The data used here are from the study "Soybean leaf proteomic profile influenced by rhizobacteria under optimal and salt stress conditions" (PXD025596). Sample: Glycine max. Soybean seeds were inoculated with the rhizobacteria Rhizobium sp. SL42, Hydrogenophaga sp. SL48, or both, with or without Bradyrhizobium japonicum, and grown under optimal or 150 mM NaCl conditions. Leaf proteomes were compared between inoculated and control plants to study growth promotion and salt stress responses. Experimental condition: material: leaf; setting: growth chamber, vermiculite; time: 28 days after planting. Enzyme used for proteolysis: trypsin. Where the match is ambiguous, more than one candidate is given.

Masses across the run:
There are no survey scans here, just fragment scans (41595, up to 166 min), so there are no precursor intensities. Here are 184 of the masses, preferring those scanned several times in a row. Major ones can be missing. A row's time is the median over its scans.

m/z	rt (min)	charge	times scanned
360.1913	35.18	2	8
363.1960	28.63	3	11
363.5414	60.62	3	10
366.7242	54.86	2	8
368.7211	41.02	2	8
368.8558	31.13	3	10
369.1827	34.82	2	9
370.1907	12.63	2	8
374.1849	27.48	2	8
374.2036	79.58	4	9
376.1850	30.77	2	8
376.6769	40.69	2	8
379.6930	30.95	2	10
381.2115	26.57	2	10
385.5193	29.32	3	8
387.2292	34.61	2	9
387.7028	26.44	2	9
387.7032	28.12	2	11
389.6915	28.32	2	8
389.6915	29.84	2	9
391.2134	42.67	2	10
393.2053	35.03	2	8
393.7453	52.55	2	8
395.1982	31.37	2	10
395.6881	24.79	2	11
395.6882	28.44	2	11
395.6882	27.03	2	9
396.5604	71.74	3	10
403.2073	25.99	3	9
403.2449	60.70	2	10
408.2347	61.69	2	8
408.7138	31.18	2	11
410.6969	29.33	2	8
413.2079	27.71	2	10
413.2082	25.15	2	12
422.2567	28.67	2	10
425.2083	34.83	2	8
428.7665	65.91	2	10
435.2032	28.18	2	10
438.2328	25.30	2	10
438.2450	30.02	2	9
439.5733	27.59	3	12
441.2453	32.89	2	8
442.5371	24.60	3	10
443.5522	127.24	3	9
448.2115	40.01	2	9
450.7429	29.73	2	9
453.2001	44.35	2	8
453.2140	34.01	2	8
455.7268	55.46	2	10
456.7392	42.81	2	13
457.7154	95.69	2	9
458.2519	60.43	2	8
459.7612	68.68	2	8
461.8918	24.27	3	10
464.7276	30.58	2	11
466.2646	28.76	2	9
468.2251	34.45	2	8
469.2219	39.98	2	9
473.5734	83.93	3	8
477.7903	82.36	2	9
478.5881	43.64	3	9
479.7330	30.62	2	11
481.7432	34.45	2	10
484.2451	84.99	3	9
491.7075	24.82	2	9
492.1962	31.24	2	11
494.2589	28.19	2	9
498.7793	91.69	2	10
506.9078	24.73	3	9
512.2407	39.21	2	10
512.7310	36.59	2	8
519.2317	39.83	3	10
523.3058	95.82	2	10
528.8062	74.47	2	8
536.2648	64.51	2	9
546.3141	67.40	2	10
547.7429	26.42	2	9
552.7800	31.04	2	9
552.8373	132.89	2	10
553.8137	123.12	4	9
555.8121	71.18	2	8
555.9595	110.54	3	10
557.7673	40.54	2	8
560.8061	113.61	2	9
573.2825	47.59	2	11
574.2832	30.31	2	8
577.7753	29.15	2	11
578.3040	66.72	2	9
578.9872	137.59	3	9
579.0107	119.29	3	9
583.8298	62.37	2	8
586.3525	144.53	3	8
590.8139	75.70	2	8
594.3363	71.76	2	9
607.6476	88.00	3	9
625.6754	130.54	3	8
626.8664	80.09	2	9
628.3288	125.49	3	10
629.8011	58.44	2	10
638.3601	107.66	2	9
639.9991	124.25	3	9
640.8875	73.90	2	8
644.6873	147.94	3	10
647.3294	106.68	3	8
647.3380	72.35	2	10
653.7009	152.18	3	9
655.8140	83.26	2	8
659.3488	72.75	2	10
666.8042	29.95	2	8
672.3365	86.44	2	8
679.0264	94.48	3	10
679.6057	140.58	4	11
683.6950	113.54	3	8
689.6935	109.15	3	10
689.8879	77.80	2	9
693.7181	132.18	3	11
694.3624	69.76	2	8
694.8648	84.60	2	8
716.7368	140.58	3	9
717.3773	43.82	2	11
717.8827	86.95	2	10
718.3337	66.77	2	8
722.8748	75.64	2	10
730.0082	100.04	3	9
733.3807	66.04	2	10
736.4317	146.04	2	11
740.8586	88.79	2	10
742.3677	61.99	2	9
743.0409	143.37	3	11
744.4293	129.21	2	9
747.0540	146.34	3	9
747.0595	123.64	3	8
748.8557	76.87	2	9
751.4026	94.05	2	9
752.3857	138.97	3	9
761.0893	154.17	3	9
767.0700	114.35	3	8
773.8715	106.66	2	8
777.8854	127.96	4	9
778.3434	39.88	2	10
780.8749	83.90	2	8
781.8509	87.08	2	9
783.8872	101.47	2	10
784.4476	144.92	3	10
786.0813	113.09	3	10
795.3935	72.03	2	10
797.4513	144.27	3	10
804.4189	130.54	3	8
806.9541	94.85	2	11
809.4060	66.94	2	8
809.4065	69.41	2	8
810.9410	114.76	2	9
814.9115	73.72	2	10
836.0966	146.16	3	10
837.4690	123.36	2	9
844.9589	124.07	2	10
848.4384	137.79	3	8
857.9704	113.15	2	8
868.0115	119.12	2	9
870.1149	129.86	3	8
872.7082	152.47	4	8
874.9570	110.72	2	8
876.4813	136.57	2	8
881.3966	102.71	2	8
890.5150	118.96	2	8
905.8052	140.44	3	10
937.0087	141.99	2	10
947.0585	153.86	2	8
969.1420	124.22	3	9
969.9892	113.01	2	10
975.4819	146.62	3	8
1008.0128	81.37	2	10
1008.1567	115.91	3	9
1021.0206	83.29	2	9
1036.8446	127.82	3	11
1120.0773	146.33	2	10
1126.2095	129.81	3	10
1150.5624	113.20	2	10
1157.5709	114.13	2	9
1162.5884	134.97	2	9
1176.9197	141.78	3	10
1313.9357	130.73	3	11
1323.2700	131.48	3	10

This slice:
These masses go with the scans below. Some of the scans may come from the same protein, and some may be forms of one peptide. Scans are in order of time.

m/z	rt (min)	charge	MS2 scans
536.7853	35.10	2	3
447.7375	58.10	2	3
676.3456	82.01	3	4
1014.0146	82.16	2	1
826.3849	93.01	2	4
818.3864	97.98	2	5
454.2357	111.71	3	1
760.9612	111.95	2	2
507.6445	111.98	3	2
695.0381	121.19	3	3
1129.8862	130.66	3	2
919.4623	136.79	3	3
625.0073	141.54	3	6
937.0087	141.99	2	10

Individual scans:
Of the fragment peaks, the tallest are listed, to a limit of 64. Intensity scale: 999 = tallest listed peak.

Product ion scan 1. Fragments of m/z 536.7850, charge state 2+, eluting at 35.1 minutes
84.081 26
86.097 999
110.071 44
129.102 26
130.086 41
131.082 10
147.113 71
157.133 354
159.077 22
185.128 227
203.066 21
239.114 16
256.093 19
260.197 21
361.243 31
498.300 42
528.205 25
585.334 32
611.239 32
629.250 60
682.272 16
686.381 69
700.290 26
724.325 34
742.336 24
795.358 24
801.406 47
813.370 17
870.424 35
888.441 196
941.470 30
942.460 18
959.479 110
Matches:
1) IASDTSHTIK (99%)
Identified fragments:
84.081 26 K-NH3 immonium
86.097 999 L/I immonium
110.071 44 H immonium
129.102 26 y1-H2O
130.086 41 y1-NH3
131.082 10 AS-CO internal
147.113 71 y1
157.133 354 a2
159.077 22 AS internal
185.128 227 b2
203.066 21 SD internal
239.114 16 HT internal
256.093 19 unknown
260.197 21 y2
361.243 31 y3
498.300 42 y4
528.205 25 unknown
585.334 32 y5
611.239 32 unknown
629.250 60 unknown
682.272 16 unknown
686.381 69 y6
700.290 26 unknown
724.325 34 unknown
742.336 24 unknown
795.358 24 b8-H2O
801.406 47 y7
813.370 17 b8
870.424 35 y8-H2O
888.441 196 y8
941.470 30 y9-H2O
942.460 18 y9-NH3
959.479 110 y9

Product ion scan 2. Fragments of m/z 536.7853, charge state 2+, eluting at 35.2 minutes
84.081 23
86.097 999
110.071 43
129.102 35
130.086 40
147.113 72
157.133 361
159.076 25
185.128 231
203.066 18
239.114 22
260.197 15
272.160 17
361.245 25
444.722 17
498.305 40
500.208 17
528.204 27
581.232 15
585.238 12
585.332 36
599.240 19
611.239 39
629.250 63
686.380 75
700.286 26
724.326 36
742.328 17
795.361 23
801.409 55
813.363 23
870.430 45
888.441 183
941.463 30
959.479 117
The same precursor as scan 1 and at about the same time. The peaks in common include that scan's y2, y3, y4, y5, y6, y7, y8 and y9.
Matches:
1) IASDTSHTIK (99%)
Identified fragments:
84.081 23 K-NH3 immonium
86.097 999 L/I immonium
110.071 43 H immonium
129.102 35 y1-H2O
130.086 40 y1-NH3
147.113 72 y1
157.133 361 a2
159.076 25 AS internal
185.128 231 b2
203.066 18 SD internal
239.114 22 HT internal
260.197 15 y2
272.160 17 b3
361.245 25 y3
444.722 17 y8(2+)
498.305 40 y4
500.208 17 unknown
528.204 27 unknown
581.232 15 unknown
585.238 12 unknown
585.332 36 y5
599.240 19 unknown
611.239 39 unknown
629.250 63 unknown
686.380 75 y6
700.286 26 unknown
724.326 36 unknown
742.328 17 unknown
795.361 23 b8-H2O
801.409 55 y7
813.363 23 unknown
870.430 45 y8-H2O
888.441 183 y8
941.463 30 y9-H2O
959.479 117 y9

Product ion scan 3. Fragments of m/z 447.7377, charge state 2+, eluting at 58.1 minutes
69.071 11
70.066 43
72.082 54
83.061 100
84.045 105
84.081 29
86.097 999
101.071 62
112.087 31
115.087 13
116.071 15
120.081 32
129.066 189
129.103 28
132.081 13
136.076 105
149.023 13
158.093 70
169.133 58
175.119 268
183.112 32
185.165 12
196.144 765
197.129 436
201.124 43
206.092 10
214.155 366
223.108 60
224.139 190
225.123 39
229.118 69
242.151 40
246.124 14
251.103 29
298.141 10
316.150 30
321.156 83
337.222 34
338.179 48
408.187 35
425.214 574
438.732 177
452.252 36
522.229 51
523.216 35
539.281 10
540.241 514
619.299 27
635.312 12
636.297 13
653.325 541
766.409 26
Matches:
1) QILDSYR (99%)
Identified fragments:
69.071 11 unknown
70.066 43 unknown
72.082 54 unknown
83.061 100 unknown
84.045 105 Q-NH3 immonium
84.081 29 unknown
86.097 999 L/I immonium
101.071 62 a1
112.087 31 R-NH3 immonium
115.087 13 unknown
116.071 15 unknown
120.081 32 unknown
129.066 189 unknown
129.103 28 unknown
132.081 13 unknown
136.076 105 Y immonium
149.023 13 unknown
158.093 70 y1-NH3
169.133 58 unknown
175.119 268 y1
183.112 32 unknown
185.165 12 unknown
196.144 765 unknown
197.129 436 unknown
201.124 43 LD-CO internal
206.092 10 unknown
214.155 366 a2
223.108 60 SY-CO internal
224.139 190 b2-H2O
225.123 39 b2-NH3
229.118 69 LD internal
242.151 40 b2
246.124 14 unknown
251.103 29 SY internal
298.141 10 LDS-H2O internal
316.150 30 LDS internal
321.156 83 y2-NH3
337.222 34 b3-H2O
338.179 48 y2
408.187 35 y3-NH3
425.214 574 y3
438.732 177 precursor-H2O(2+)
452.252 36 b4-H2O
522.229 51 y4-H2O
523.216 35 y4-NH3
539.281 10 b5-H2O
540.241 514 y4
619.299 27 unknown
635.312 12 y5-H2O
636.297 13 y5-NH3
653.325 541 y5
766.409 26 y6

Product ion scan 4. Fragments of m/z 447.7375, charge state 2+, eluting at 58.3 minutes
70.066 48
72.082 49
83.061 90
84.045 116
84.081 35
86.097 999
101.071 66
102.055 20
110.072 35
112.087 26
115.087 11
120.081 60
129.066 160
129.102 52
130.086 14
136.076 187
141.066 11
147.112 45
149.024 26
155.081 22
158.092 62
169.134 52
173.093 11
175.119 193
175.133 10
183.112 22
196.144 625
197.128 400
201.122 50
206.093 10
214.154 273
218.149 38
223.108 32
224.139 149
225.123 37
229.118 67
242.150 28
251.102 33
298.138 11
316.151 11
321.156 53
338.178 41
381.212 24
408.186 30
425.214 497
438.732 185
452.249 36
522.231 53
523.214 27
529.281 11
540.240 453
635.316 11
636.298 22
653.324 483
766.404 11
Same precursor as scan 3 and at about the same time. Shared peaks include that scan's b2, y1, y2, y3, y4, y5 and y6.
Matches:
1) QILDSYR (99%)
Identified fragments:
70.066 48 unknown
72.082 49 unknown
83.061 90 unknown
84.045 116 Q-NH3 immonium
84.081 35 unknown
86.097 999 L/I immonium
101.071 66 a1
102.055 20 unknown
110.072 35 unknown
112.087 26 R-NH3 immonium
115.087 11 unknown
120.081 60 unknown
129.066 160 unknown
129.102 52 unknown
130.086 14 unknown
136.076 187 Y immonium
141.066 11 unknown
147.112 45 unknown
149.024 26 unknown
155.081 22 unknown
158.092 62 y1-NH3
169.134 52 unknown
173.093 11 unknown
175.119 193 y1
175.133 10 unknown
183.112 22 unknown
196.144 625 unknown
197.128 400 unknown
201.122 50 LD-CO internal
206.093 10 unknown
214.154 273 a2
218.149 38 unknown
223.108 32 SY-CO internal
224.139 149 b2-H2O
225.123 37 b2-NH3
229.118 67 LD internal
242.150 28 b2
251.102 33 SY internal
298.138 11 LDS-H2O internal
316.151 11 LDS internal
321.156 53 y2-NH3
338.178 41 y2
381.212 24 unknown
408.186 30 y3-NH3
425.214 497 y3
438.732 185 precursor-H2O(2+)
452.249 36 b4-H2O
522.231 53 y4-H2O
523.214 27 y4-NH3
529.281 11 unknown
540.240 453 y4
635.316 11 y5-H2O
636.298 22 y5-NH3
653.324 483 y5
766.404 11 y6

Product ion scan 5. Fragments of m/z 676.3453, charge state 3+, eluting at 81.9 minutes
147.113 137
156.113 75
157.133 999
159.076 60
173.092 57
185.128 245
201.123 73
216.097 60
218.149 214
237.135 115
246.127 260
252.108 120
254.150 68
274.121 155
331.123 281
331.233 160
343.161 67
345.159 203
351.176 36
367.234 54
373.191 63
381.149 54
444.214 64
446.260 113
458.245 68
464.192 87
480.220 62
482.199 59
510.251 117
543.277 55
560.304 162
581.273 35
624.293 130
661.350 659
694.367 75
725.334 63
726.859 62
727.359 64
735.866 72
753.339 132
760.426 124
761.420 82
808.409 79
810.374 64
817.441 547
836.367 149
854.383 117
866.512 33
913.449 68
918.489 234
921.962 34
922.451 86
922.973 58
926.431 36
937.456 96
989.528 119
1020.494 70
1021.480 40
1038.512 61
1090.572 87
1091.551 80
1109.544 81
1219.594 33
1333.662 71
Matches:
1) AIC[Carbamidomethyl]IVHNETATGVTNDLAK (99%)
Identified fragments:
147.113 137 y1
156.113 75 unknown
157.133 999 a2
159.076 60 TG internal
173.092 57 TA internal
185.128 245 b2
201.123 73 y2-NH3
216.097 60 TN internal
218.149 214 y2
237.135 115 VH internal
246.127 260 IC[Carbamidomethyl]-CO internal
252.108 120 HN internal
254.150 68 unknown
274.121 155 IC[Carbamidomethyl] internal
331.123 281 TND internal
331.233 160 y3
343.161 67 NDL internal
345.159 203 b3
351.176 36 VHN internal
367.234 54 unknown
373.191 63 C[Carbamidomethyl]IV internal
381.149 54 HNE internal
444.214 64 unknown
446.260 113 y4
458.245 68 b4
464.192 87 unknown
480.220 62 VHNE internal
482.199 59 HNET internal
510.251 117 C[Carbamidomethyl]IVH internal
543.277 55 y5-NH3
560.304 162 y5
581.273 35 unknown
624.293 130 unknown
661.350 659 y6
694.367 75 b6
725.334 63 unknown
726.859 62 y14-H2O(2+)
727.359 64 y14-NH3(2+)
735.866 72 y14(2+)
753.339 132 unknown
760.426 124 y7
761.420 82 unknown
808.409 79 b7
810.374 64 unknown
817.441 547 y8
836.367 149 unknown
854.383 117 unknown
866.512 33 unknown
913.449 68 y17-NH3(2+)
918.489 234 y9
921.962 34 y17(2+)
922.451 86 unknown
922.973 58 unknown
926.431 36 unknown
937.456 96 b8
989.528 119 y10
1020.494 70 b9-H2O
1021.480 40 b9-NH3
1038.512 61 b9
1090.572 87 y11
1091.551 80 unknown
1109.544 81 b10
1219.594 33 unknown
1333.662 71 y13

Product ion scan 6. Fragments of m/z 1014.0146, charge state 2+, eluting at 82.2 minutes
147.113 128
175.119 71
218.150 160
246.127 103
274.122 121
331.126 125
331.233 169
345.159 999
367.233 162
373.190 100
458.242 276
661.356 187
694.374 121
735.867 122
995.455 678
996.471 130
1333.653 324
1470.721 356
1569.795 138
The same neutral mass as scan 5, in a different charge state and at about the same time. The peaks in common include scan 5's b4, b6, y1, y2, y3, y6, y13 and y14(2+).
Matches:
1) AIC[Carbamidomethyl]IVHNETATGVTNDLAK (90%)
Identified fragments:
147.113 128 y1
175.119 71 unknown
218.150 160 y2
246.127 103 IC[Carbamidomethyl]-CO internal
274.122 121 IC[Carbamidomethyl] internal
331.126 125 TND internal
331.233 169 y3
345.159 999 b3
367.233 162 unknown
373.190 100 C[Carbamidomethyl]IV internal
458.242 276 b4
661.356 187 y6
694.374 121 b6
735.867 122 y14(2+)
995.455 678 unknown
996.471 130 unknown
1333.653 324 y13
1470.721 356 y14
1569.795 138 y15

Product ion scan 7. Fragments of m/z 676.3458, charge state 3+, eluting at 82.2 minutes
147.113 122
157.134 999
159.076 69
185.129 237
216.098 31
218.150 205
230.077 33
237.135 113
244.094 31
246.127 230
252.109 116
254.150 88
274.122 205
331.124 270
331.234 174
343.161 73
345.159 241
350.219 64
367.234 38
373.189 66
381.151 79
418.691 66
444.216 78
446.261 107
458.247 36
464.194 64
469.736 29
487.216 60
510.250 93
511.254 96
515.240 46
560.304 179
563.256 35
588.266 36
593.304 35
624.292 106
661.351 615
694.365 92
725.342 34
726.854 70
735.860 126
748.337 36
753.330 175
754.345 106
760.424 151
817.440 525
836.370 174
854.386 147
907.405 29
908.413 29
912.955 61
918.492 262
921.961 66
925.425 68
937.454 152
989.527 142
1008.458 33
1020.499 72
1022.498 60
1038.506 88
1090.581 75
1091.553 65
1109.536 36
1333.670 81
Same neutral mass as scan 6, in a different charge state and at about the same time. Shared peaks include that scan's b4, b6, y1, y2, y3, y6, y13 and y14(2+).
Matches:
1) AIC[Carbamidomethyl]IVHNETATGVTNDLAK (99%)
Identified fragments:
147.113 122 y1
157.134 999 a2
159.076 69 TG internal
185.129 237 b2
216.098 31 TN internal
218.150 205 y2
230.077 33 ND internal
237.135 113 VH internal
244.094 31 NE internal
246.127 230 IC[Carbamidomethyl]-CO internal
252.109 116 HN internal
254.150 88 unknown
274.122 205 IC[Carbamidomethyl] internal
331.124 270 TND internal
331.234 174 y3
343.161 73 NDL internal
345.159 241 b3
350.219 64 IVH internal
367.234 38 unknown
373.189 66 C[Carbamidomethyl]IV internal
381.151 79 HNE internal
418.691 66 unknown
444.216 78 unknown
446.261 107 y4
458.247 36 b4
464.194 64 unknown
469.736 29 unknown
487.216 60 unknown
510.250 93 C[Carbamidomethyl]IVH internal
511.254 96 unknown
515.240 46 unknown
560.304 179 y5
563.256 35 unknown
588.266 36 unknown
593.304 35 unknown
624.292 106 unknown
661.351 615 y6
694.365 92 b6
725.342 34 unknown
726.854 70 y14-H2O(2+)
735.860 126 y14(2+)
748.337 36 unknown
753.330 175 unknown
754.345 106 unknown
760.424 151 y7
817.440 525 y8
836.370 174 unknown
854.386 147 unknown
907.405 29 unknown
908.413 29 unknown
912.955 61 y17-H2O(2+)
918.492 262 y9
921.961 66 y17(2+)
925.425 68 unknown
937.454 152 b8
989.527 142 y10
1008.458 33 unknown
1020.499 72 b9-H2O
1022.498 60 unknown
1038.506 88 b9
1090.581 75 y11
1091.553 65 unknown
1109.536 36 b10
1333.670 81 y13

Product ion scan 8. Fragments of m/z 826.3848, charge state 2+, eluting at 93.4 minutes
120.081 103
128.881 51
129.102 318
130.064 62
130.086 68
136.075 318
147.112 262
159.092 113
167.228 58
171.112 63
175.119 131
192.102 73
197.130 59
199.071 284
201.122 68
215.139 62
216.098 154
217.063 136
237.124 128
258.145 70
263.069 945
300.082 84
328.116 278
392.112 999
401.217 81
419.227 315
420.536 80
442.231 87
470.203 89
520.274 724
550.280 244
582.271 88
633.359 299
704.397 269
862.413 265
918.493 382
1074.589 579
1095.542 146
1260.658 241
Matches:
1) M[Oxidation]DEWGVDVAITGSQK (99%)
Identified fragments:
120.081 103 unknown
128.881 51 unknown
129.102 318 y1-H2O
130.064 62 unknown
130.086 68 y1-NH3
136.075 318 unknown
147.112 262 y1
159.092 113 W immonium
167.228 58 unknown
171.112 63 VA internal
175.119 131 unknown
192.102 73 unknown
197.130 59 IT-H2O internal
199.071 284 b2-CH4SO
201.122 68 unknown
215.139 62 IT internal
216.098 154 SQ internal
217.063 136 unknown
237.124 128 unknown
258.145 70 y2-NH3
263.069 945 b2
300.082 84 unknown
328.116 278 b3-CH4SO
392.112 999 b3
401.217 81 y4-H2O
419.227 315 y4
420.536 80 unknown
442.231 87 unknown
470.203 89 unknown
520.274 724 y5
550.280 244 unknown
582.271 88 unknown
633.359 299 y6
704.397 269 y7
862.413 265 unknown
918.493 382 y9
1074.589 579 y11
1095.542 146 unknown
1260.658 241 y12

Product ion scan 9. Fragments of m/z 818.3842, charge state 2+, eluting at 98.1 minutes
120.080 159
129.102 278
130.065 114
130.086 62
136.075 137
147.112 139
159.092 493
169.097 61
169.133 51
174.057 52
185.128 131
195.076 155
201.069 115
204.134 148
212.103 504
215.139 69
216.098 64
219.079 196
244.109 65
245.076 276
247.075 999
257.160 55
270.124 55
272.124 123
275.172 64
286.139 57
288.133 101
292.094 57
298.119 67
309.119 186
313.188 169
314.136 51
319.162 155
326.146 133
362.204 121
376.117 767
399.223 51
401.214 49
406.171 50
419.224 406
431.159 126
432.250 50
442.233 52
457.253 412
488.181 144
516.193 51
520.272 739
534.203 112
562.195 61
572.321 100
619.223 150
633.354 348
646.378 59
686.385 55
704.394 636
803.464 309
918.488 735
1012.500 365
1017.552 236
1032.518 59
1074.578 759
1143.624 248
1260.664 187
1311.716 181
Compared with scan 8, the neutral mass is about 16.00 Da lighter. Shared peaks include that scan's y1, y4, y5, y6, y7, y9, y11 and y12. Moved by the same mass: scan 8's b2 to 247.075, b3 to 376.117.
Matches:
1) MDEWGVDVAITGSQK (99%)
Identified fragments:
120.080 159 unknown
129.102 278 y1-H2O
130.065 114 unknown
130.086 62 y1-NH3
136.075 137 unknown
147.112 139 y1
159.092 493 W immonium
169.097 61 unknown
169.133 51 unknown
174.057 52 unknown
185.128 131 AI internal
195.076 155 unknown
201.069 115 unknown
204.134 148 unknown
212.103 504 unknown
215.139 69 IT internal
216.098 64 SQ internal
219.079 196 a2
244.109 65 WG internal
245.076 276 DE internal
247.075 999 b2
257.160 55 y2-H2O
270.124 55 unknown
272.124 123 GVD internal
275.172 64 y2
286.139 57 DVA internal
288.133 101 unknown
292.094 57 unknown
298.119 67 unknown
309.119 186 unknown
313.188 169 unknown
314.136 51 unknown
319.162 155 unknown
326.146 133 unknown
362.204 121 y3
376.117 767 b3
399.223 51 DVAI internal
401.214 49 y4-H2O
406.171 50 unknown
419.224 406 y4
431.159 126 unknown
432.250 50 unknown
442.233 52 unknown
457.253 412 unknown
488.181 144 DEWG internal
516.193 51 unknown
520.272 739 y5
534.203 112 a4
562.195 61 b4
572.321 100 unknown
619.223 150 b5
633.354 348 y6
646.378 59 unknown
686.385 55 y7-H2O
704.394 636 y7
803.464 309 y8
918.488 735 y9
1012.500 365 unknown
1017.552 236 y10
1032.518 59 unknown
1074.578 759 y11
1143.624 248 unknown
1260.664 187 y12
1311.716 181 unknown

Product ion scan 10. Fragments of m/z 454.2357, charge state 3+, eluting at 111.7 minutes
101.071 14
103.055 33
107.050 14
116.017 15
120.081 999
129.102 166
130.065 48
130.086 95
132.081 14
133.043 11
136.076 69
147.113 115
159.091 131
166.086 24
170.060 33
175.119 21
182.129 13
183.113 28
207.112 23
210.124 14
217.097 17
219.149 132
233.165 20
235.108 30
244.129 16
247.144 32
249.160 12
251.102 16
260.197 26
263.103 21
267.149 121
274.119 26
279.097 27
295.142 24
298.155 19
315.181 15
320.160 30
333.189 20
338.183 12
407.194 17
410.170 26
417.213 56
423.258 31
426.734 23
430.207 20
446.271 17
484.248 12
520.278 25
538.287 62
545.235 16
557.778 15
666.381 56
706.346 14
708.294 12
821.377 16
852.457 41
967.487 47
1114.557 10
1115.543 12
Matches:
1) VFFDWKDYLK (99%)
Identified fragments:
101.071 14 unknown
103.055 33 unknown
107.050 14 unknown
116.017 15 unknown
120.081 999 F immonium
129.102 166 y1-H2O
130.065 48 unknown
130.086 95 y1-NH3
132.081 14 unknown
133.043 11 unknown
136.076 69 Y immonium
147.113 115 y1
159.091 131 W immonium
166.086 24 unknown
170.060 33 unknown
175.119 21 unknown
182.129 13 unknown
183.113 28 unknown
207.112 23 unknown
210.124 14 unknown
217.097 17 unknown
219.149 132 a2
233.165 20 unknown
235.108 30 FD-CO internal
244.129 16 KD internal
247.144 32 b2
249.160 12 unknown
251.102 16 DY-CO internal
260.197 26 y2
263.103 21 FD internal
267.149 121 FF-CO internal
274.119 26 unknown
279.097 27 DY internal
295.142 24 FF internal
298.155 19 unknown
315.181 15 WK internal
320.160 30 unknown
333.189 20 unknown
338.183 12 unknown
407.194 17 KDY internal
410.170 26 FFD internal
417.213 56 unknown
423.258 31 y3
426.734 23 y6(2+)
430.207 20 DWK internal
446.271 17 unknown
484.248 12 y7(2+)
520.278 25 y4-H2O
538.287 62 y4
545.235 16 DWKD internal
557.778 15 y8(2+)
666.381 56 y5
706.346 14 unknown
708.294 12 unknown
821.377 16 unknown
852.457 41 y6
967.487 47 y7
1114.557 10 y8
1115.543 12 unknown

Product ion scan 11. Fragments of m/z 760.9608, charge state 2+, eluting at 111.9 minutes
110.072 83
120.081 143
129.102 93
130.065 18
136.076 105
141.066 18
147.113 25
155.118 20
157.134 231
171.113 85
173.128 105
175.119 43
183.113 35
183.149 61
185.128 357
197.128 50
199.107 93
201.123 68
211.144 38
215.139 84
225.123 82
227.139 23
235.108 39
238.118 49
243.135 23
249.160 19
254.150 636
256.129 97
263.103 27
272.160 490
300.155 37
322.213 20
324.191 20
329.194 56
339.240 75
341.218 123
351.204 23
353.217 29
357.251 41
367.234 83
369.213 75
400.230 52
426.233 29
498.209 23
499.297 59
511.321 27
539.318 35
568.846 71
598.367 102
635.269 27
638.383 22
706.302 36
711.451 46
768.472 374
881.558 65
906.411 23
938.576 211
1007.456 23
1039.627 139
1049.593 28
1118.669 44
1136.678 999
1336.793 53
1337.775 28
Matches:
1) ALSLPTGIGIVVAGPR (99%)
Identified fragments:
110.072 83 unknown
120.081 143 unknown
129.102 93 unknown
130.065 18 unknown
136.076 105 unknown
141.066 18 unknown
147.113 25 unknown
155.118 20 unknown
157.134 231 a2
171.113 85 GI internal
173.128 105 LS-CO internal
175.119 43 y1
183.113 35 LS-H2O internal
183.149 61 LP-CO internal
185.128 357 b2
197.128 50 unknown
199.107 93 PT internal
201.123 68 LS internal
211.144 38 LP internal
215.139 84 unknown
225.123 82 unknown
227.139 23 unknown
235.108 39 unknown
238.118 49 PTG-H2O internal
243.135 23 unknown
249.160 19 unknown
254.150 636 b3-H2O
256.129 97 PTG internal
263.103 27 unknown
272.160 490 b3
300.155 37 unknown
322.213 20 unknown
324.191 20 unknown
329.194 56 y3
339.240 75 unknown
341.218 123 GIGI internal
351.204 23 unknown
353.217 29 unknown
357.251 41 unknown
367.234 83 b4-H2O
369.213 75 LPTG internal
400.230 52 y4
426.233 29 PTGIG internal
498.209 23 unknown
499.297 59 y5
511.321 27 unknown
539.318 35 PTGIGI internal
568.846 71 y12(2+)
598.367 102 y6
635.269 27 unknown
638.383 22 unknown
706.302 36 unknown
711.451 46 y7
768.472 374 y8
881.558 65 y9
906.411 23 unknown
938.576 211 y10
1007.456 23 unknown
1039.627 139 y11
1049.593 28 unknown
1118.669 44 y12-H2O
1136.678 999 y12
1336.793 53 y14
1337.775 28 unknown

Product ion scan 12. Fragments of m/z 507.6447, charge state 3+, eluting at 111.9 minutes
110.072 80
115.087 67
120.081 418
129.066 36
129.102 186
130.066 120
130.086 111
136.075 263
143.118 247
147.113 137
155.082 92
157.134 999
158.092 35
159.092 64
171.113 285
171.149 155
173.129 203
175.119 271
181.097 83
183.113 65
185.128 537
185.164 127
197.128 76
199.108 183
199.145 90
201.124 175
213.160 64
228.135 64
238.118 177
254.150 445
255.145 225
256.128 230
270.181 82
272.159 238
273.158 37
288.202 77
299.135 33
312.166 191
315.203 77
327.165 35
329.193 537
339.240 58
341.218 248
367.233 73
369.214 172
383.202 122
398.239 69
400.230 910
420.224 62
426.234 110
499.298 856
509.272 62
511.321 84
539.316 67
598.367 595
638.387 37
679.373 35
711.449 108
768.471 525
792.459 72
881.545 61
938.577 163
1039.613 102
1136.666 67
Same neutral mass as scan 11, in a different charge state and at about the same time. Shared peaks include that scan's y1, y3, y4, y5, y6, y7, y8 and y10.
Matches:
1) ALSLPTGIGIVVAGPR (99%)
Identified fragments:
110.072 80 unknown
115.087 67 unknown
120.081 418 unknown
129.066 36 AG internal
129.102 186 unknown
130.066 120 unknown
130.086 111 unknown
136.075 263 unknown
143.118 247 GI-CO internal
147.113 137 unknown
155.082 92 GP internal
157.134 999 a2
158.092 35 y1-NH3
159.092 64 unknown
171.113 285 GI internal
171.149 155 VV-CO internal
173.129 203 LS-CO internal
175.119 271 y1
181.097 83 PT-H2O internal
183.113 65 LS-H2O internal
185.128 537 b2
185.164 127 IV-CO internal
197.128 76 unknown
199.108 183 PT internal
199.145 90 VV internal
201.124 175 LS internal
213.160 64 IV internal
228.135 64 GIG internal
238.118 177 PTG-H2O internal
254.150 445 b3-H2O
255.145 225 y2-NH3
256.128 230 PTG internal
270.181 82 GIV internal
272.159 238 b3
273.158 37 unknown
288.202 77 unknown
299.135 33 unknown
312.166 191 y3-NH3
315.203 77 unknown
327.165 35 unknown
329.193 537 y3
339.240 58 unknown
341.218 248 GIGI internal
367.233 73 b4-H2O
369.214 172 LPTG internal
383.202 122 y4-NH3
398.239 69 unknown
400.230 910 y4
420.224 62 unknown
426.234 110 PTGIG internal
499.298 856 y5
509.272 62 unknown
511.321 84 unknown
539.316 67 PTGIGI internal
598.367 595 y6
638.387 37 unknown
679.373 35 unknown
711.449 108 y7
768.471 525 y8
792.459 72 b9-H2O
881.545 61 unknown
938.577 163 y10
1039.613 102 unknown
1136.666 67 unknown

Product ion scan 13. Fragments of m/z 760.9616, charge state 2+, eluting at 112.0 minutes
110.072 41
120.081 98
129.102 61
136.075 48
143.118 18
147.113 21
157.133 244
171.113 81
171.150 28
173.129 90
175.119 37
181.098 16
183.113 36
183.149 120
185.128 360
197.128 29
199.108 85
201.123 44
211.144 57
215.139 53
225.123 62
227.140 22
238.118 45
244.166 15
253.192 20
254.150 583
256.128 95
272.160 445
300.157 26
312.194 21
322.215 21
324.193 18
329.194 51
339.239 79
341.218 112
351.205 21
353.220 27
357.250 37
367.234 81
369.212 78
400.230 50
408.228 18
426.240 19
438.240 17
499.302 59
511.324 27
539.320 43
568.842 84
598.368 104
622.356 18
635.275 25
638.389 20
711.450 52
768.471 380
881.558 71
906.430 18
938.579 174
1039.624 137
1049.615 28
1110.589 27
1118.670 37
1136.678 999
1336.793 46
Same precursor as scan 11 and at about the same time. Shared peaks include that scan's y7, y8, y9, y10, y11, y12, y12(2+) and y14.
Matches:
1) ALSLPTGIGIVVAGPR (99%)
Identified fragments:
110.072 41 unknown
120.081 98 unknown
129.102 61 unknown
136.075 48 unknown
143.118 18 GI-CO internal
147.113 21 unknown
157.133 244 a2
171.113 81 GI internal
171.150 28 unknown
173.129 90 LS-CO internal
175.119 37 y1
181.098 16 PT-H2O internal
183.113 36 LS-H2O internal
183.149 120 LP-CO internal
185.128 360 b2
197.128 29 unknown
199.108 85 PT internal
201.123 44 LS internal
211.144 57 LP internal
215.139 53 unknown
225.123 62 unknown
227.140 22 unknown
238.118 45 PTG-H2O internal
244.166 15 a3
253.192 20 unknown
254.150 583 b3-H2O
256.128 95 PTG internal
272.160 445 b3
300.157 26 unknown
312.194 21 LPT internal
322.215 21 unknown
324.193 18 unknown
329.194 51 y3
339.239 79 unknown
341.218 112 GIGI internal
351.205 21 unknown
353.220 27 unknown
357.250 37 unknown
367.234 81 b4-H2O
369.212 78 LPTG internal
400.230 50 y4
408.228 18 unknown
426.240 19 unknown
438.240 17 unknown
499.302 59 y5
511.324 27 unknown
539.320 43 PTGIGI internal
568.842 84 y12(2+)
598.368 104 y6
622.356 18 b7-H2O
635.275 25 unknown
638.389 20 unknown
711.450 52 y7
768.471 380 y8
881.558 71 y9
906.430 18 unknown
938.579 174 y10
1039.624 137 y11
1049.615 28 unknown
1110.589 27 unknown
1118.670 37 y12-H2O
1136.678 999 y12
1336.793 46 y14

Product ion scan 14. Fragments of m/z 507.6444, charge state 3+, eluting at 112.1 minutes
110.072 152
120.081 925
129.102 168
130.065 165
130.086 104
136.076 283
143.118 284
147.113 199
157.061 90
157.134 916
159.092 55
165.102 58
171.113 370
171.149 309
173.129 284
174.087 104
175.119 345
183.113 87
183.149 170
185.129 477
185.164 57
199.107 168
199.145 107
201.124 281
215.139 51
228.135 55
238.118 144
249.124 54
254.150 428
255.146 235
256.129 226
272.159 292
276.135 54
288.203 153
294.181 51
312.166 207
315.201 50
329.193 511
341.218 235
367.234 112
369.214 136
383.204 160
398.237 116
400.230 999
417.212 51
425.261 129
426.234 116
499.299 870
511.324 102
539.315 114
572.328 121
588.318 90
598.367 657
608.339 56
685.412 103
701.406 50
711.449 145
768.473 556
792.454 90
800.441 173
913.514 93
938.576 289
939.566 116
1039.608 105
Same precursor as scan 12 and at about the same time. The peaks in common include scan 12's y1, y3, y4, y5, y6, y7, y8 and y10.
Matches:
1) ALSLPTGIGIVVAGPR (99%)
Identified fragments:
110.072 152 unknown
120.081 925 unknown
129.102 168 unknown
130.065 165 unknown
130.086 104 unknown
136.076 283 unknown
143.118 284 GI-CO internal
147.113 199 unknown
157.061 90 unknown
157.134 916 a2
159.092 55 unknown
165.102 58 y3(2+)
171.113 370 GI internal
171.149 309 VV-CO internal
173.129 284 LS-CO internal
174.087 104 unknown
175.119 345 y1
183.113 87 LS-H2O internal
183.149 170 unknown
185.129 477 b2
185.164 57 unknown
199.107 168 PT internal
199.145 107 VV internal
201.124 281 LS internal
215.139 51 unknown
228.135 55 GIG internal
238.118 144 PTG-H2O internal
249.124 54 unknown
254.150 428 b3-H2O
255.146 235 y2-NH3
256.129 226 PTG internal
272.159 292 b3
276.135 54 unknown
288.203 153 unknown
294.181 51 unknown
312.166 207 y3-NH3
315.201 50 unknown
329.193 511 y3
341.218 235 GIGI internal
367.234 112 b4-H2O
369.214 136 LPTG internal
383.204 160 y4-NH3
398.237 116 unknown
400.230 999 y4
417.212 51 unknown
425.261 129 unknown
426.234 116 PTGIG internal
499.299 870 y5
511.324 102 unknown
539.315 114 PTGIGI internal
572.328 121 unknown
588.318 90 unknown
598.367 657 y6
608.339 56 unknown
685.412 103 unknown
701.406 50 unknown
711.449 145 y7
768.473 556 y8
792.454 90 b9-H2O
800.441 173 unknown
913.514 93 unknown
938.576 289 y10
939.566 116 unknown
1039.608 105 unknown

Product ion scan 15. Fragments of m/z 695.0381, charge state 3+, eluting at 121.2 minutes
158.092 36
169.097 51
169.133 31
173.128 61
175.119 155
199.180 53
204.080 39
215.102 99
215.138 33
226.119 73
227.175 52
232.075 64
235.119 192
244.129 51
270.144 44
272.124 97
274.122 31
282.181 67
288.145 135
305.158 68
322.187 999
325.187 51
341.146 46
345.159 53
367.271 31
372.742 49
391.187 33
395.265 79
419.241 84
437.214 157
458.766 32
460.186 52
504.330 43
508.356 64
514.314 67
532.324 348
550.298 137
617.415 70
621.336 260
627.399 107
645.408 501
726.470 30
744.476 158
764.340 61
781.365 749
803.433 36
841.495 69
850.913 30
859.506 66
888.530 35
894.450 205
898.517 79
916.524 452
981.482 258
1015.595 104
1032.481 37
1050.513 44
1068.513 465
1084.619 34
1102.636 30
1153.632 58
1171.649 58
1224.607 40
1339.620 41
Matches:
1) HPALLIVDGVSSIC[Carbamidomethyl]ALDFR (99%)
Identified fragments:
158.092 36 y1-NH3
169.097 51 PA internal
169.133 31 unknown
173.128 61 unknown
175.119 155 y1
199.180 53 LL-CO internal
204.080 39 C[Carbamidomethyl]A-CO internal
215.102 99 VD internal
215.138 33 unknown
226.119 73 GVS-H2O internal
227.175 52 LL internal
232.075 64 C[Carbamidomethyl]A internal
235.119 192 b2
244.129 51 GVS internal
270.144 44 unknown
272.124 97 VDG internal
274.122 31 IC[Carbamidomethyl] internal
282.181 67 PAL internal
288.145 135 b3-H2O
305.158 68 y2-NH3
322.187 999 y2
325.187 51 unknown
341.146 46 unknown
345.159 53 IC[Carbamidomethyl]A internal
367.271 31 unknown
372.742 49 b7(2+)
391.187 33 y6(2+)
395.265 79 PALL internal
419.241 84 b4
437.214 157 y3
458.766 32 b9(2+)
460.186 52 C[Carbamidomethyl]ALD internal
504.330 43 a5
508.356 64 unknown
514.314 67 b5-H2O
532.324 348 b5
550.298 137 y4
617.415 70 a6
621.336 260 y5
627.399 107 b6-H2O
645.408 501 b6
726.470 30 b7-H2O
744.476 158 b7
764.340 61 y6-NH3
781.365 749 y6
803.433 36 unknown
841.495 69 b8-H2O
850.913 30 unknown
859.506 66 b8
888.530 35 a9
894.450 205 y7
898.517 79 b9-H2O
916.524 452 b9
981.482 258 y8
1015.595 104 b10
1032.481 37 unknown
1050.513 44 y9-H2O
1068.513 465 y9
1084.619 34 b11-H2O
1102.636 30 unknown
1153.632 58 unknown
1171.649 58 b12-H2O
1224.607 40 y11
1339.620 41 y12

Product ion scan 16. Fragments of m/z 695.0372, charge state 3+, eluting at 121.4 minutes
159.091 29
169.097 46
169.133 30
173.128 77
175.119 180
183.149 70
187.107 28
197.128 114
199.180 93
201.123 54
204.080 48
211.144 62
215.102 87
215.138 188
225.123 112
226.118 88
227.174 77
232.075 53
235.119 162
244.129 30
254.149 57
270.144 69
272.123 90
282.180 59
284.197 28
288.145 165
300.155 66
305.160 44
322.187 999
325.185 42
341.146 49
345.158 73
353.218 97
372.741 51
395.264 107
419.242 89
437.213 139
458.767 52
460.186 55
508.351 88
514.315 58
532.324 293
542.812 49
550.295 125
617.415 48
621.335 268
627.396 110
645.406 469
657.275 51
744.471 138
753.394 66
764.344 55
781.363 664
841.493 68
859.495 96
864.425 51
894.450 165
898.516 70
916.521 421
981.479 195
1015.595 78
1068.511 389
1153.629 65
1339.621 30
The same precursor as scan 15 and at about the same time. The peaks in common include scan 15's y3, y4, y5, y6, y7, y8, y9 and y12.
Matches:
1) HPALLIVDGVSSIC[Carbamidomethyl]ALDFR (99%)
Identified fragments:
159.091 29 unknown
169.097 46 PA internal
169.133 30 unknown
173.128 77 SI-CO internal
175.119 180 y1
183.149 70 unknown
187.107 28 VS internal
197.128 114 unknown
199.180 93 LL-CO internal
201.123 54 SI internal
204.080 48 C[Carbamidomethyl]A-CO internal
211.144 62 unknown
215.102 87 VD internal
215.138 188 unknown
225.123 112 unknown
226.118 88 GVS-H2O internal
227.174 77 LL internal
232.075 53 C[Carbamidomethyl]A internal
235.119 162 b2
244.129 30 GVS internal
254.149 57 unknown
270.144 69 unknown
272.123 90 VDG internal
282.180 59 PAL internal
284.197 28 unknown
288.145 165 b3-H2O
300.155 66 ALD internal
305.160 44 y2-NH3
322.187 999 y2
325.185 42 unknown
341.146 49 unknown
345.158 73 IC[Carbamidomethyl]A internal
353.218 97 unknown
372.741 51 b7(2+)
395.264 107 PALL internal
419.242 89 b4
437.213 139 y3
458.767 52 b9(2+)
460.186 55 C[Carbamidomethyl]ALD internal
508.351 88 PALLI internal
514.315 58 b5-H2O
532.324 293 b5
542.812 49 b11-H2O(2+)
550.295 125 y4
617.415 48 a6
621.335 268 y5
627.396 110 b6-H2O
645.406 469 b6
657.275 51 unknown
744.471 138 b7
753.394 66 unknown
764.344 55 y6-NH3
781.363 664 y6
841.493 68 b8-H2O
859.495 96 b8
864.425 51 unknown
894.450 165 y7
898.516 70 b9-H2O
916.521 421 b9
981.479 195 y8
1015.595 78 b10
1068.511 389 y9
1153.629 65 unknown
1339.621 30 y12

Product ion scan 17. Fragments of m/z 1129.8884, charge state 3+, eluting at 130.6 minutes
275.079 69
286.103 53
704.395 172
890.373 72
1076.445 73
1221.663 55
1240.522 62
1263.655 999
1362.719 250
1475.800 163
Matches:
1) NC[Carbamidomethyl]TQKEEWYSDTVTAVLVPAYIDSTEIVR (90%)
Identified fragments:
275.079 69 b2
286.103 53 unknown
704.395 172 y6
890.373 72 b7
1076.445 73 b8
1221.663 55 unknown
1240.522 62 unknown
1263.655 999 y11
1362.719 250 y12
1475.800 163 y13

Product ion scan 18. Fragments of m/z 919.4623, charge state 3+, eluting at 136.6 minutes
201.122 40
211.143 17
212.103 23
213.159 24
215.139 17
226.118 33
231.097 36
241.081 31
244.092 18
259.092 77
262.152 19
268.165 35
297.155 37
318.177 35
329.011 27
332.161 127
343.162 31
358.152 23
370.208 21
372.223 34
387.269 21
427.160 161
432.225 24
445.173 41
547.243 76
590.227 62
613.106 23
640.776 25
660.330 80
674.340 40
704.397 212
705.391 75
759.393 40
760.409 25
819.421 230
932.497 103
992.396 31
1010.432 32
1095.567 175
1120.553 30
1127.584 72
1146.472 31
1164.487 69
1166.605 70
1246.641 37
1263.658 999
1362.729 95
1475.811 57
Relative to scan 17, this peptide measures about 631.28 Da lighter. Recurring here: scan 17's y6, y11, y12 and y13. Moved by the same mass: scan 17's b7 to 259.092 (b2 here), b8 to 445.173 (b3 here).
Matches:
1) EEWYSDTVTAVLVPAYIDSTEIVR (90%)
Identified fragments:
201.122 40 TV internal
211.143 17 unknown
212.103 23 unknown
213.159 24 VL internal
215.139 17 unknown
226.118 33 unknown
231.097 36 a2
241.081 31 b2-H2O
244.092 18 unknown
259.092 77 b2
262.152 19 unknown
268.165 35 VPA internal
297.155 37 unknown
318.177 35 unknown
329.011 27 unknown
332.161 127 PAY internal
343.162 31 unknown
358.152 23 unknown
370.208 21 unknown
372.223 34 unknown
387.269 21 y3
427.160 161 b3-H2O
432.225 24 unknown
445.173 41 b3
547.243 76 unknown
590.227 62 b4-H2O
613.106 23 unknown
640.776 25 unknown
660.330 80 unknown
674.340 40 unknown
704.397 212 y6
705.391 75 unknown
759.393 40 unknown
760.409 25 unknown
819.421 230 y7
932.497 103 y8
992.396 31 b8-H2O
1010.432 32 unknown
1095.567 175 y9
1120.553 30 unknown
1127.584 72 unknown
1146.472 31 unknown
1164.487 69 b10-H2O
1166.605 70 y10
1246.641 37 y11-NH3
1263.658 999 y11
1362.729 95 y12
1475.811 57 y13

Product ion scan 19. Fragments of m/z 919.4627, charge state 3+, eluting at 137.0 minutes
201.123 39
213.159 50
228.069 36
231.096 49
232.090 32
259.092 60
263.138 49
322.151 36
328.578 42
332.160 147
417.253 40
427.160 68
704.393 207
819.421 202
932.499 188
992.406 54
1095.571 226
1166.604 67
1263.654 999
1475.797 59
Same precursor as scan 18 and at about the same time. The peaks in common include that scan's b2, y6, y7, y8, y9, y10, y11 and y13.
Matches:
1) EEWYSDTVTAVLVPAYIDSTEIVR (90%)
Identified fragments:
201.123 39 TV internal
213.159 50 VL internal
228.069 36 unknown
231.096 49 a2
232.090 32 unknown
259.092 60 b2
263.138 49 unknown
322.151 36 unknown
328.578 42 unknown
332.160 147 PAY internal
417.253 40 unknown
427.160 68 b3-H2O
704.393 207 y6
819.421 202 y7
932.499 188 y8
992.406 54 b8-H2O
1095.571 226 y9
1166.604 67 y10
1263.654 999 y11
1475.797 59 y13

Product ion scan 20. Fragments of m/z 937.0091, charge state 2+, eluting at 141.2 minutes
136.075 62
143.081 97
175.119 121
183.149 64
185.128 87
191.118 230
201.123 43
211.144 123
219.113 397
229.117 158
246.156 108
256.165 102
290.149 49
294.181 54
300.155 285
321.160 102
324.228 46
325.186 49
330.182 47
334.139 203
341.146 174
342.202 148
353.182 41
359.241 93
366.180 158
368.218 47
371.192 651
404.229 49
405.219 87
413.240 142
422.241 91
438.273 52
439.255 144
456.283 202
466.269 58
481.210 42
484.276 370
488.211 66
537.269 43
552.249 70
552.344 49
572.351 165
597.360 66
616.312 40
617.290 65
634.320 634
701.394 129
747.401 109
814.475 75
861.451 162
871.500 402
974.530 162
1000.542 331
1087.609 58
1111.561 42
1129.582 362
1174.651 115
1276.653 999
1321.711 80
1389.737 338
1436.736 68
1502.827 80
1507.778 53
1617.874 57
Matches:
1) AALDLIFEEGLENVIAR (99%)
Identified fragments:
136.075 62 unknown
143.081 97 b2
175.119 121 y1
183.149 64 unknown
185.128 87 AL internal
191.118 230 unknown
201.123 43 LD-CO internal
211.144 123 unknown
219.113 397 unknown
229.117 158 LD internal
246.156 108 y2
256.165 102 b3
290.149 49 unknown
294.181 54 unknown
300.155 285 ALD internal
321.160 102 unknown
324.228 46 unknown
325.186 49 unknown
330.182 47 unknown
334.139 203 unknown
341.146 174 unknown
342.202 148 LDL internal
353.182 41 b4-H2O
359.241 93 y3
366.180 158 unknown
368.218 47 unknown
371.192 651 b4
404.229 49 unknown
405.219 87 unknown
413.240 142 ALDL internal
422.241 91 unknown
438.273 52 unknown
439.255 144 unknown
456.283 202 a5
466.269 58 b5-H2O
481.210 42 unknown
484.276 370 b5
488.211 66 unknown
537.269 43 unknown
552.249 70 unknown
552.344 49 unknown
572.351 165 y5
597.360 66 b6
616.312 40 unknown
617.290 65 unknown
634.320 634 unknown
701.394 129 y6
747.401 109 unknown
814.475 75 y7
861.451 162 unknown
871.500 402 y8
974.530 162 unknown
1000.542 331 y9
1087.609 58 unknown
1111.561 42 unknown
1129.582 362 y10
1174.651 115 unknown
1276.653 999 y11
1321.711 80 unknown
1389.737 338 y12
1436.736 68 unknown
1502.827 80 y13
1507.778 53 unknown
1617.874 57 unknown
Probably mixed in: FAFADFSLLNLPDQFK [z=2] - 219.113 (b2) | 294.181 (y2) | 366.180 (b3) | 422.241 (y3) | 537.269 (y4) | 552.249 (b5) | 634.320 (y5) | 747.401 (y6) | 861.451 (y7) | 974.530 (y8) | 1087.609 (y9) | 1174.651 (y10) | 1321.711 (y11) | 1436.736 (y12) | 1507.778 (y13)

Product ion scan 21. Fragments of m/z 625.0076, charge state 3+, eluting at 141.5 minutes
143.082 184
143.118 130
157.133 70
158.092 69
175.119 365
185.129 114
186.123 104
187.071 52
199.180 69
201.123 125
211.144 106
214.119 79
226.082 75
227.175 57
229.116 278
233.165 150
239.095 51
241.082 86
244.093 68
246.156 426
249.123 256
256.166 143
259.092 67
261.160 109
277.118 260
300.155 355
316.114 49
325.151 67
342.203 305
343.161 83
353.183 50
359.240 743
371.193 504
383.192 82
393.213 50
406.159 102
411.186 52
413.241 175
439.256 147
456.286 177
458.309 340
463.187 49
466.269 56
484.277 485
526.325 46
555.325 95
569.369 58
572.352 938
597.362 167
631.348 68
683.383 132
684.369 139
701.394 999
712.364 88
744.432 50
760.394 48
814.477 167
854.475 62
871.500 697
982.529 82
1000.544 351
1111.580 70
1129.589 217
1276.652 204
Same neutral mass as scan 20, in a different charge state and at about the same time. Recurring here: that scan's y3, y5, y6, y7, y8, y9, y10 and y11.
Matches:
1) AALDLIFEEGLENVIAR (99%)
Identified fragments:
143.082 184 b2
143.118 130 unknown
157.133 70 AL-CO internal
158.092 69 y1-NH3
175.119 365 y1
185.129 114 AL internal
186.123 104 NV-CO internal
187.071 52 EG internal
199.180 69 LI-CO internal
201.123 125 LD-CO internal
211.144 106 unknown
214.119 79 NV internal
226.082 75 EN-H2O internal
227.175 57 LI internal
229.116 278 LD internal
233.165 150 IF-CO internal
239.095 51 unknown
241.082 86 EE-H2O internal
244.093 68 EN internal
246.156 426 y2
249.123 256 FE-CO internal
256.166 143 b3
259.092 67 EE internal
261.160 109 IF internal
277.118 260 FE internal
300.155 355 ALD internal
316.114 49 EEG internal
325.151 67 ENV-H2O internal
342.203 305 LDL internal
343.161 83 ENV internal
353.183 50 b4-H2O
359.240 743 y3
371.193 504 b4
383.192 82 unknown
393.213 50 unknown
406.159 102 FEE internal
411.186 52 unknown
413.241 175 ALDL internal
439.256 147 unknown
456.286 177 unknown
458.309 340 y4
463.187 49 unknown
466.269 56 b5-H2O
484.277 485 b5
526.325 46 unknown
555.325 95 y5-NH3
569.369 58 a6
572.352 938 y5
597.362 167 b6
631.348 68 unknown
683.383 132 y6-H2O
684.369 139 y6-NH3
701.394 999 y6
712.364 88 unknown
744.432 50 b7
760.394 48 unknown
814.477 167 y7
854.475 62 y8-NH3
871.500 697 y8
982.529 82 y9-H2O
1000.544 351 y9
1111.580 70 y10-H2O
1129.589 217 y10
1276.652 204 y11

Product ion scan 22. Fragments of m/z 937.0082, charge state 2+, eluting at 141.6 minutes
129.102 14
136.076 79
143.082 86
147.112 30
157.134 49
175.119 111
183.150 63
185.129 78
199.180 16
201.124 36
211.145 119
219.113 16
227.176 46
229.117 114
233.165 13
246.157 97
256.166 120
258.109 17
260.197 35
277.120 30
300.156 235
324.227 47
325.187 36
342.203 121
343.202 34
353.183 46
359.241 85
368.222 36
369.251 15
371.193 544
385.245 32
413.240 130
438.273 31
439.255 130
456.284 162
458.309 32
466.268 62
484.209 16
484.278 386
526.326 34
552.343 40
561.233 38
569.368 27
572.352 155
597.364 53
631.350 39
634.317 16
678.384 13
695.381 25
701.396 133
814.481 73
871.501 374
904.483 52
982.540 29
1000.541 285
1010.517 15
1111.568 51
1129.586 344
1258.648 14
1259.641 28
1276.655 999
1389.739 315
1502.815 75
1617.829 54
The same neutral mass as scan 21, in a different charge state and at about the same time. Recurring here: scan 21's y4, y5, y6, y7, y8, y9, y10 and y11.
Matches:
1) AALDLIFEEGLENVIAR (99%)
Identified fragments:
129.102 14 unknown
136.076 79 unknown
143.082 86 b2
147.112 30 unknown
157.134 49 AL-CO internal
175.119 111 y1
183.150 63 unknown
185.129 78 AL internal
199.180 16 LI-CO internal
201.124 36 LD-CO internal
211.145 119 unknown
219.113 16 unknown
227.176 46 LI internal
229.117 114 LD internal
233.165 13 unknown
246.157 97 y2
256.166 120 b3
258.109 17 unknown
260.197 35 unknown
277.120 30 FE internal
300.156 235 ALD internal
324.227 47 unknown
325.187 36 unknown
342.203 121 LDL internal
343.202 34 unknown
353.183 46 b4-H2O
359.241 85 y3
368.222 36 unknown
369.251 15 unknown
371.193 544 b4
385.245 32 unknown
413.240 130 ALDL internal
438.273 31 unknown
439.255 130 unknown
456.284 162 a5
458.309 32 y4
466.268 62 b5-H2O
484.209 16 unknown
484.278 386 b5
526.326 34 unknown
552.343 40 unknown
561.233 38 unknown
569.368 27 a6
572.352 155 y5
597.364 53 b6
631.350 39 unknown
634.317 16 unknown
678.384 13 unknown
695.381 25 unknown
701.396 133 y6
814.481 73 y7
871.501 374 y8
904.483 52 unknown
982.540 29 y9-H2O
1000.541 285 y9
1010.517 15 unknown
1111.568 51 y10-H2O
1129.586 344 y10
1258.648 14 y11-H2O
1259.641 28 unknown
1276.655 999 y11
1389.739 315 y12
1502.815 75 y13
1617.829 54 unknown

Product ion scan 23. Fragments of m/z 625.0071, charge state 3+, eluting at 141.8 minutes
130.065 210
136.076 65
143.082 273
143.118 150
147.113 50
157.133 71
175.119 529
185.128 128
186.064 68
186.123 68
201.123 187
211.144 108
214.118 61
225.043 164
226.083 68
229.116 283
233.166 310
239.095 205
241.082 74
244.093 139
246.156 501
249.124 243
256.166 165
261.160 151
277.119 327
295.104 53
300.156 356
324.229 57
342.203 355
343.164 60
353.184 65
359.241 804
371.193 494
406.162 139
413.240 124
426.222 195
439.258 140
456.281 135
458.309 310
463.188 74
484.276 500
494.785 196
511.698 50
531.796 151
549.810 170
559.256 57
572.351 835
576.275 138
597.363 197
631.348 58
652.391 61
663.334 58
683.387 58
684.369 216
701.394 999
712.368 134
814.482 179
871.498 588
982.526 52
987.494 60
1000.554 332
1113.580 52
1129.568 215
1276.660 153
Same precursor as scan 21 and at about the same time. Shared peaks include that scan's y3, y4, y5, y6, y7, y8, y9 and y11.
Matches:
1) AALDLIFEEGLENVIAR (99%)
Identified fragments:
130.065 210 unknown
136.076 65 unknown
143.082 273 b2
143.118 150 unknown
147.113 50 unknown
157.133 71 AL-CO internal
175.119 529 y1
185.128 128 AL internal
186.064 68 unknown
186.123 68 NV-CO internal
201.123 187 unknown
211.144 108 unknown
214.118 61 NV internal
225.043 164 unknown
226.083 68 EN-H2O internal
229.116 283 unknown
233.166 310 IF-CO internal
239.095 205 unknown
241.082 74 unknown
244.093 139 EN internal
246.156 501 y2
249.124 243 FE-CO internal
256.166 165 b3
261.160 151 IF internal
277.119 327 FE internal
295.104 53 unknown
300.156 356 ALD internal
324.229 57 unknown
342.203 355 LDL internal
343.164 60 ENV internal
353.184 65 b4-H2O
359.241 804 y3
371.193 494 b4
406.162 139 FEE internal
413.240 124 ALDL internal
426.222 195 unknown
439.258 140 unknown
456.281 135 a5
458.309 310 y4
463.188 74 unknown
484.276 500 b5
494.785 196 unknown
511.698 50 unknown
531.796 151 unknown
549.810 170 unknown
559.256 57 unknown
572.351 835 y5
576.275 138 unknown
597.363 197 b6
631.348 58 unknown
652.391 61 unknown
663.334 58 unknown
683.387 58 y6-H2O
684.369 216 y6-NH3
701.394 999 y6
712.368 134 unknown
814.482 179 y7
871.498 588 y8
982.526 52 y9-H2O
987.494 60 unknown
1000.554 332 y9
1113.580 52 unknown
1129.568 215 unknown
1276.660 153 y11

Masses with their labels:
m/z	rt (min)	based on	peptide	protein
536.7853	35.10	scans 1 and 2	IASDTSHTIK	alanine--glyoxylate transaminase (K7MRF5)
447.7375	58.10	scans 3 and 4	QILDSYR	alanine--glyoxylate transaminase (K7MRF5)
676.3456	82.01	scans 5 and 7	AIC[Carbamidomethyl]IVHNETATGVTNDLAK	alanine--glyoxylate transaminase (K7MRF5)
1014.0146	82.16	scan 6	AIC[Carbamidomethyl]IVHNETATGVTNDLAK	alanine--glyoxylate transaminase (K7MRF5)
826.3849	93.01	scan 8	M[Oxidation]DEWGVDVAITGSQK	alanine--glyoxylate transaminase (K7MRF5)
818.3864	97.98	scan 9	MDEWGVDVAITGSQK	alanine--glyoxylate transaminase (K7MRF5)
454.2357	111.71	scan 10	VFFDWKDYLK	alanine--glyoxylate transaminase (K7MRF5)
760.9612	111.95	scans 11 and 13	ALSLPTGIGIVVAGPR	alanine--glyoxylate transaminase (K7MRF5)
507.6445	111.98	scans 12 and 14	ALSLPTGIGIVVAGPR	alanine--glyoxylate transaminase (K7MRF5)
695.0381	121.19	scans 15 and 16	HPALLIVDGVSSIC[Carbamidomethyl]ALDFR	alanine--glyoxylate transaminase (K7MRF5)
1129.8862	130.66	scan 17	NC[Carbamidomethyl]TQKEEWYSDTVTAVLVPAYIDSTEIVR	alanine--glyoxylate transaminase (K7MRF5)
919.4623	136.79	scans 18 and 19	EEWYSDTVTAVLVPAYIDSTEIVR	alanine--glyoxylate transaminase (K7MRF5)
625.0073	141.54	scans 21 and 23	AALDLIFEEGLENVIAR	alanine--glyoxylate transaminase (K7MRF5)
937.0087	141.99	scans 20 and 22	AALDLIFEEGLENVIAR	alanine--glyoxylate transaminase (K7MRF5)

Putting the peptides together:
- Scans 1, 2, 3, 4, 5, 6, 7, 8, 9, 10, 11, 12, 13, 14, 15, 16, 17, 18, 19, 20, 21, 22 and 23: 10 peptides of alanine--glyoxylate transaminase (LOC100786630, K7MRF5). These scans cover residues 130-158, 161-217, 230-239, 261-277 and 296-324 of its 401 residues.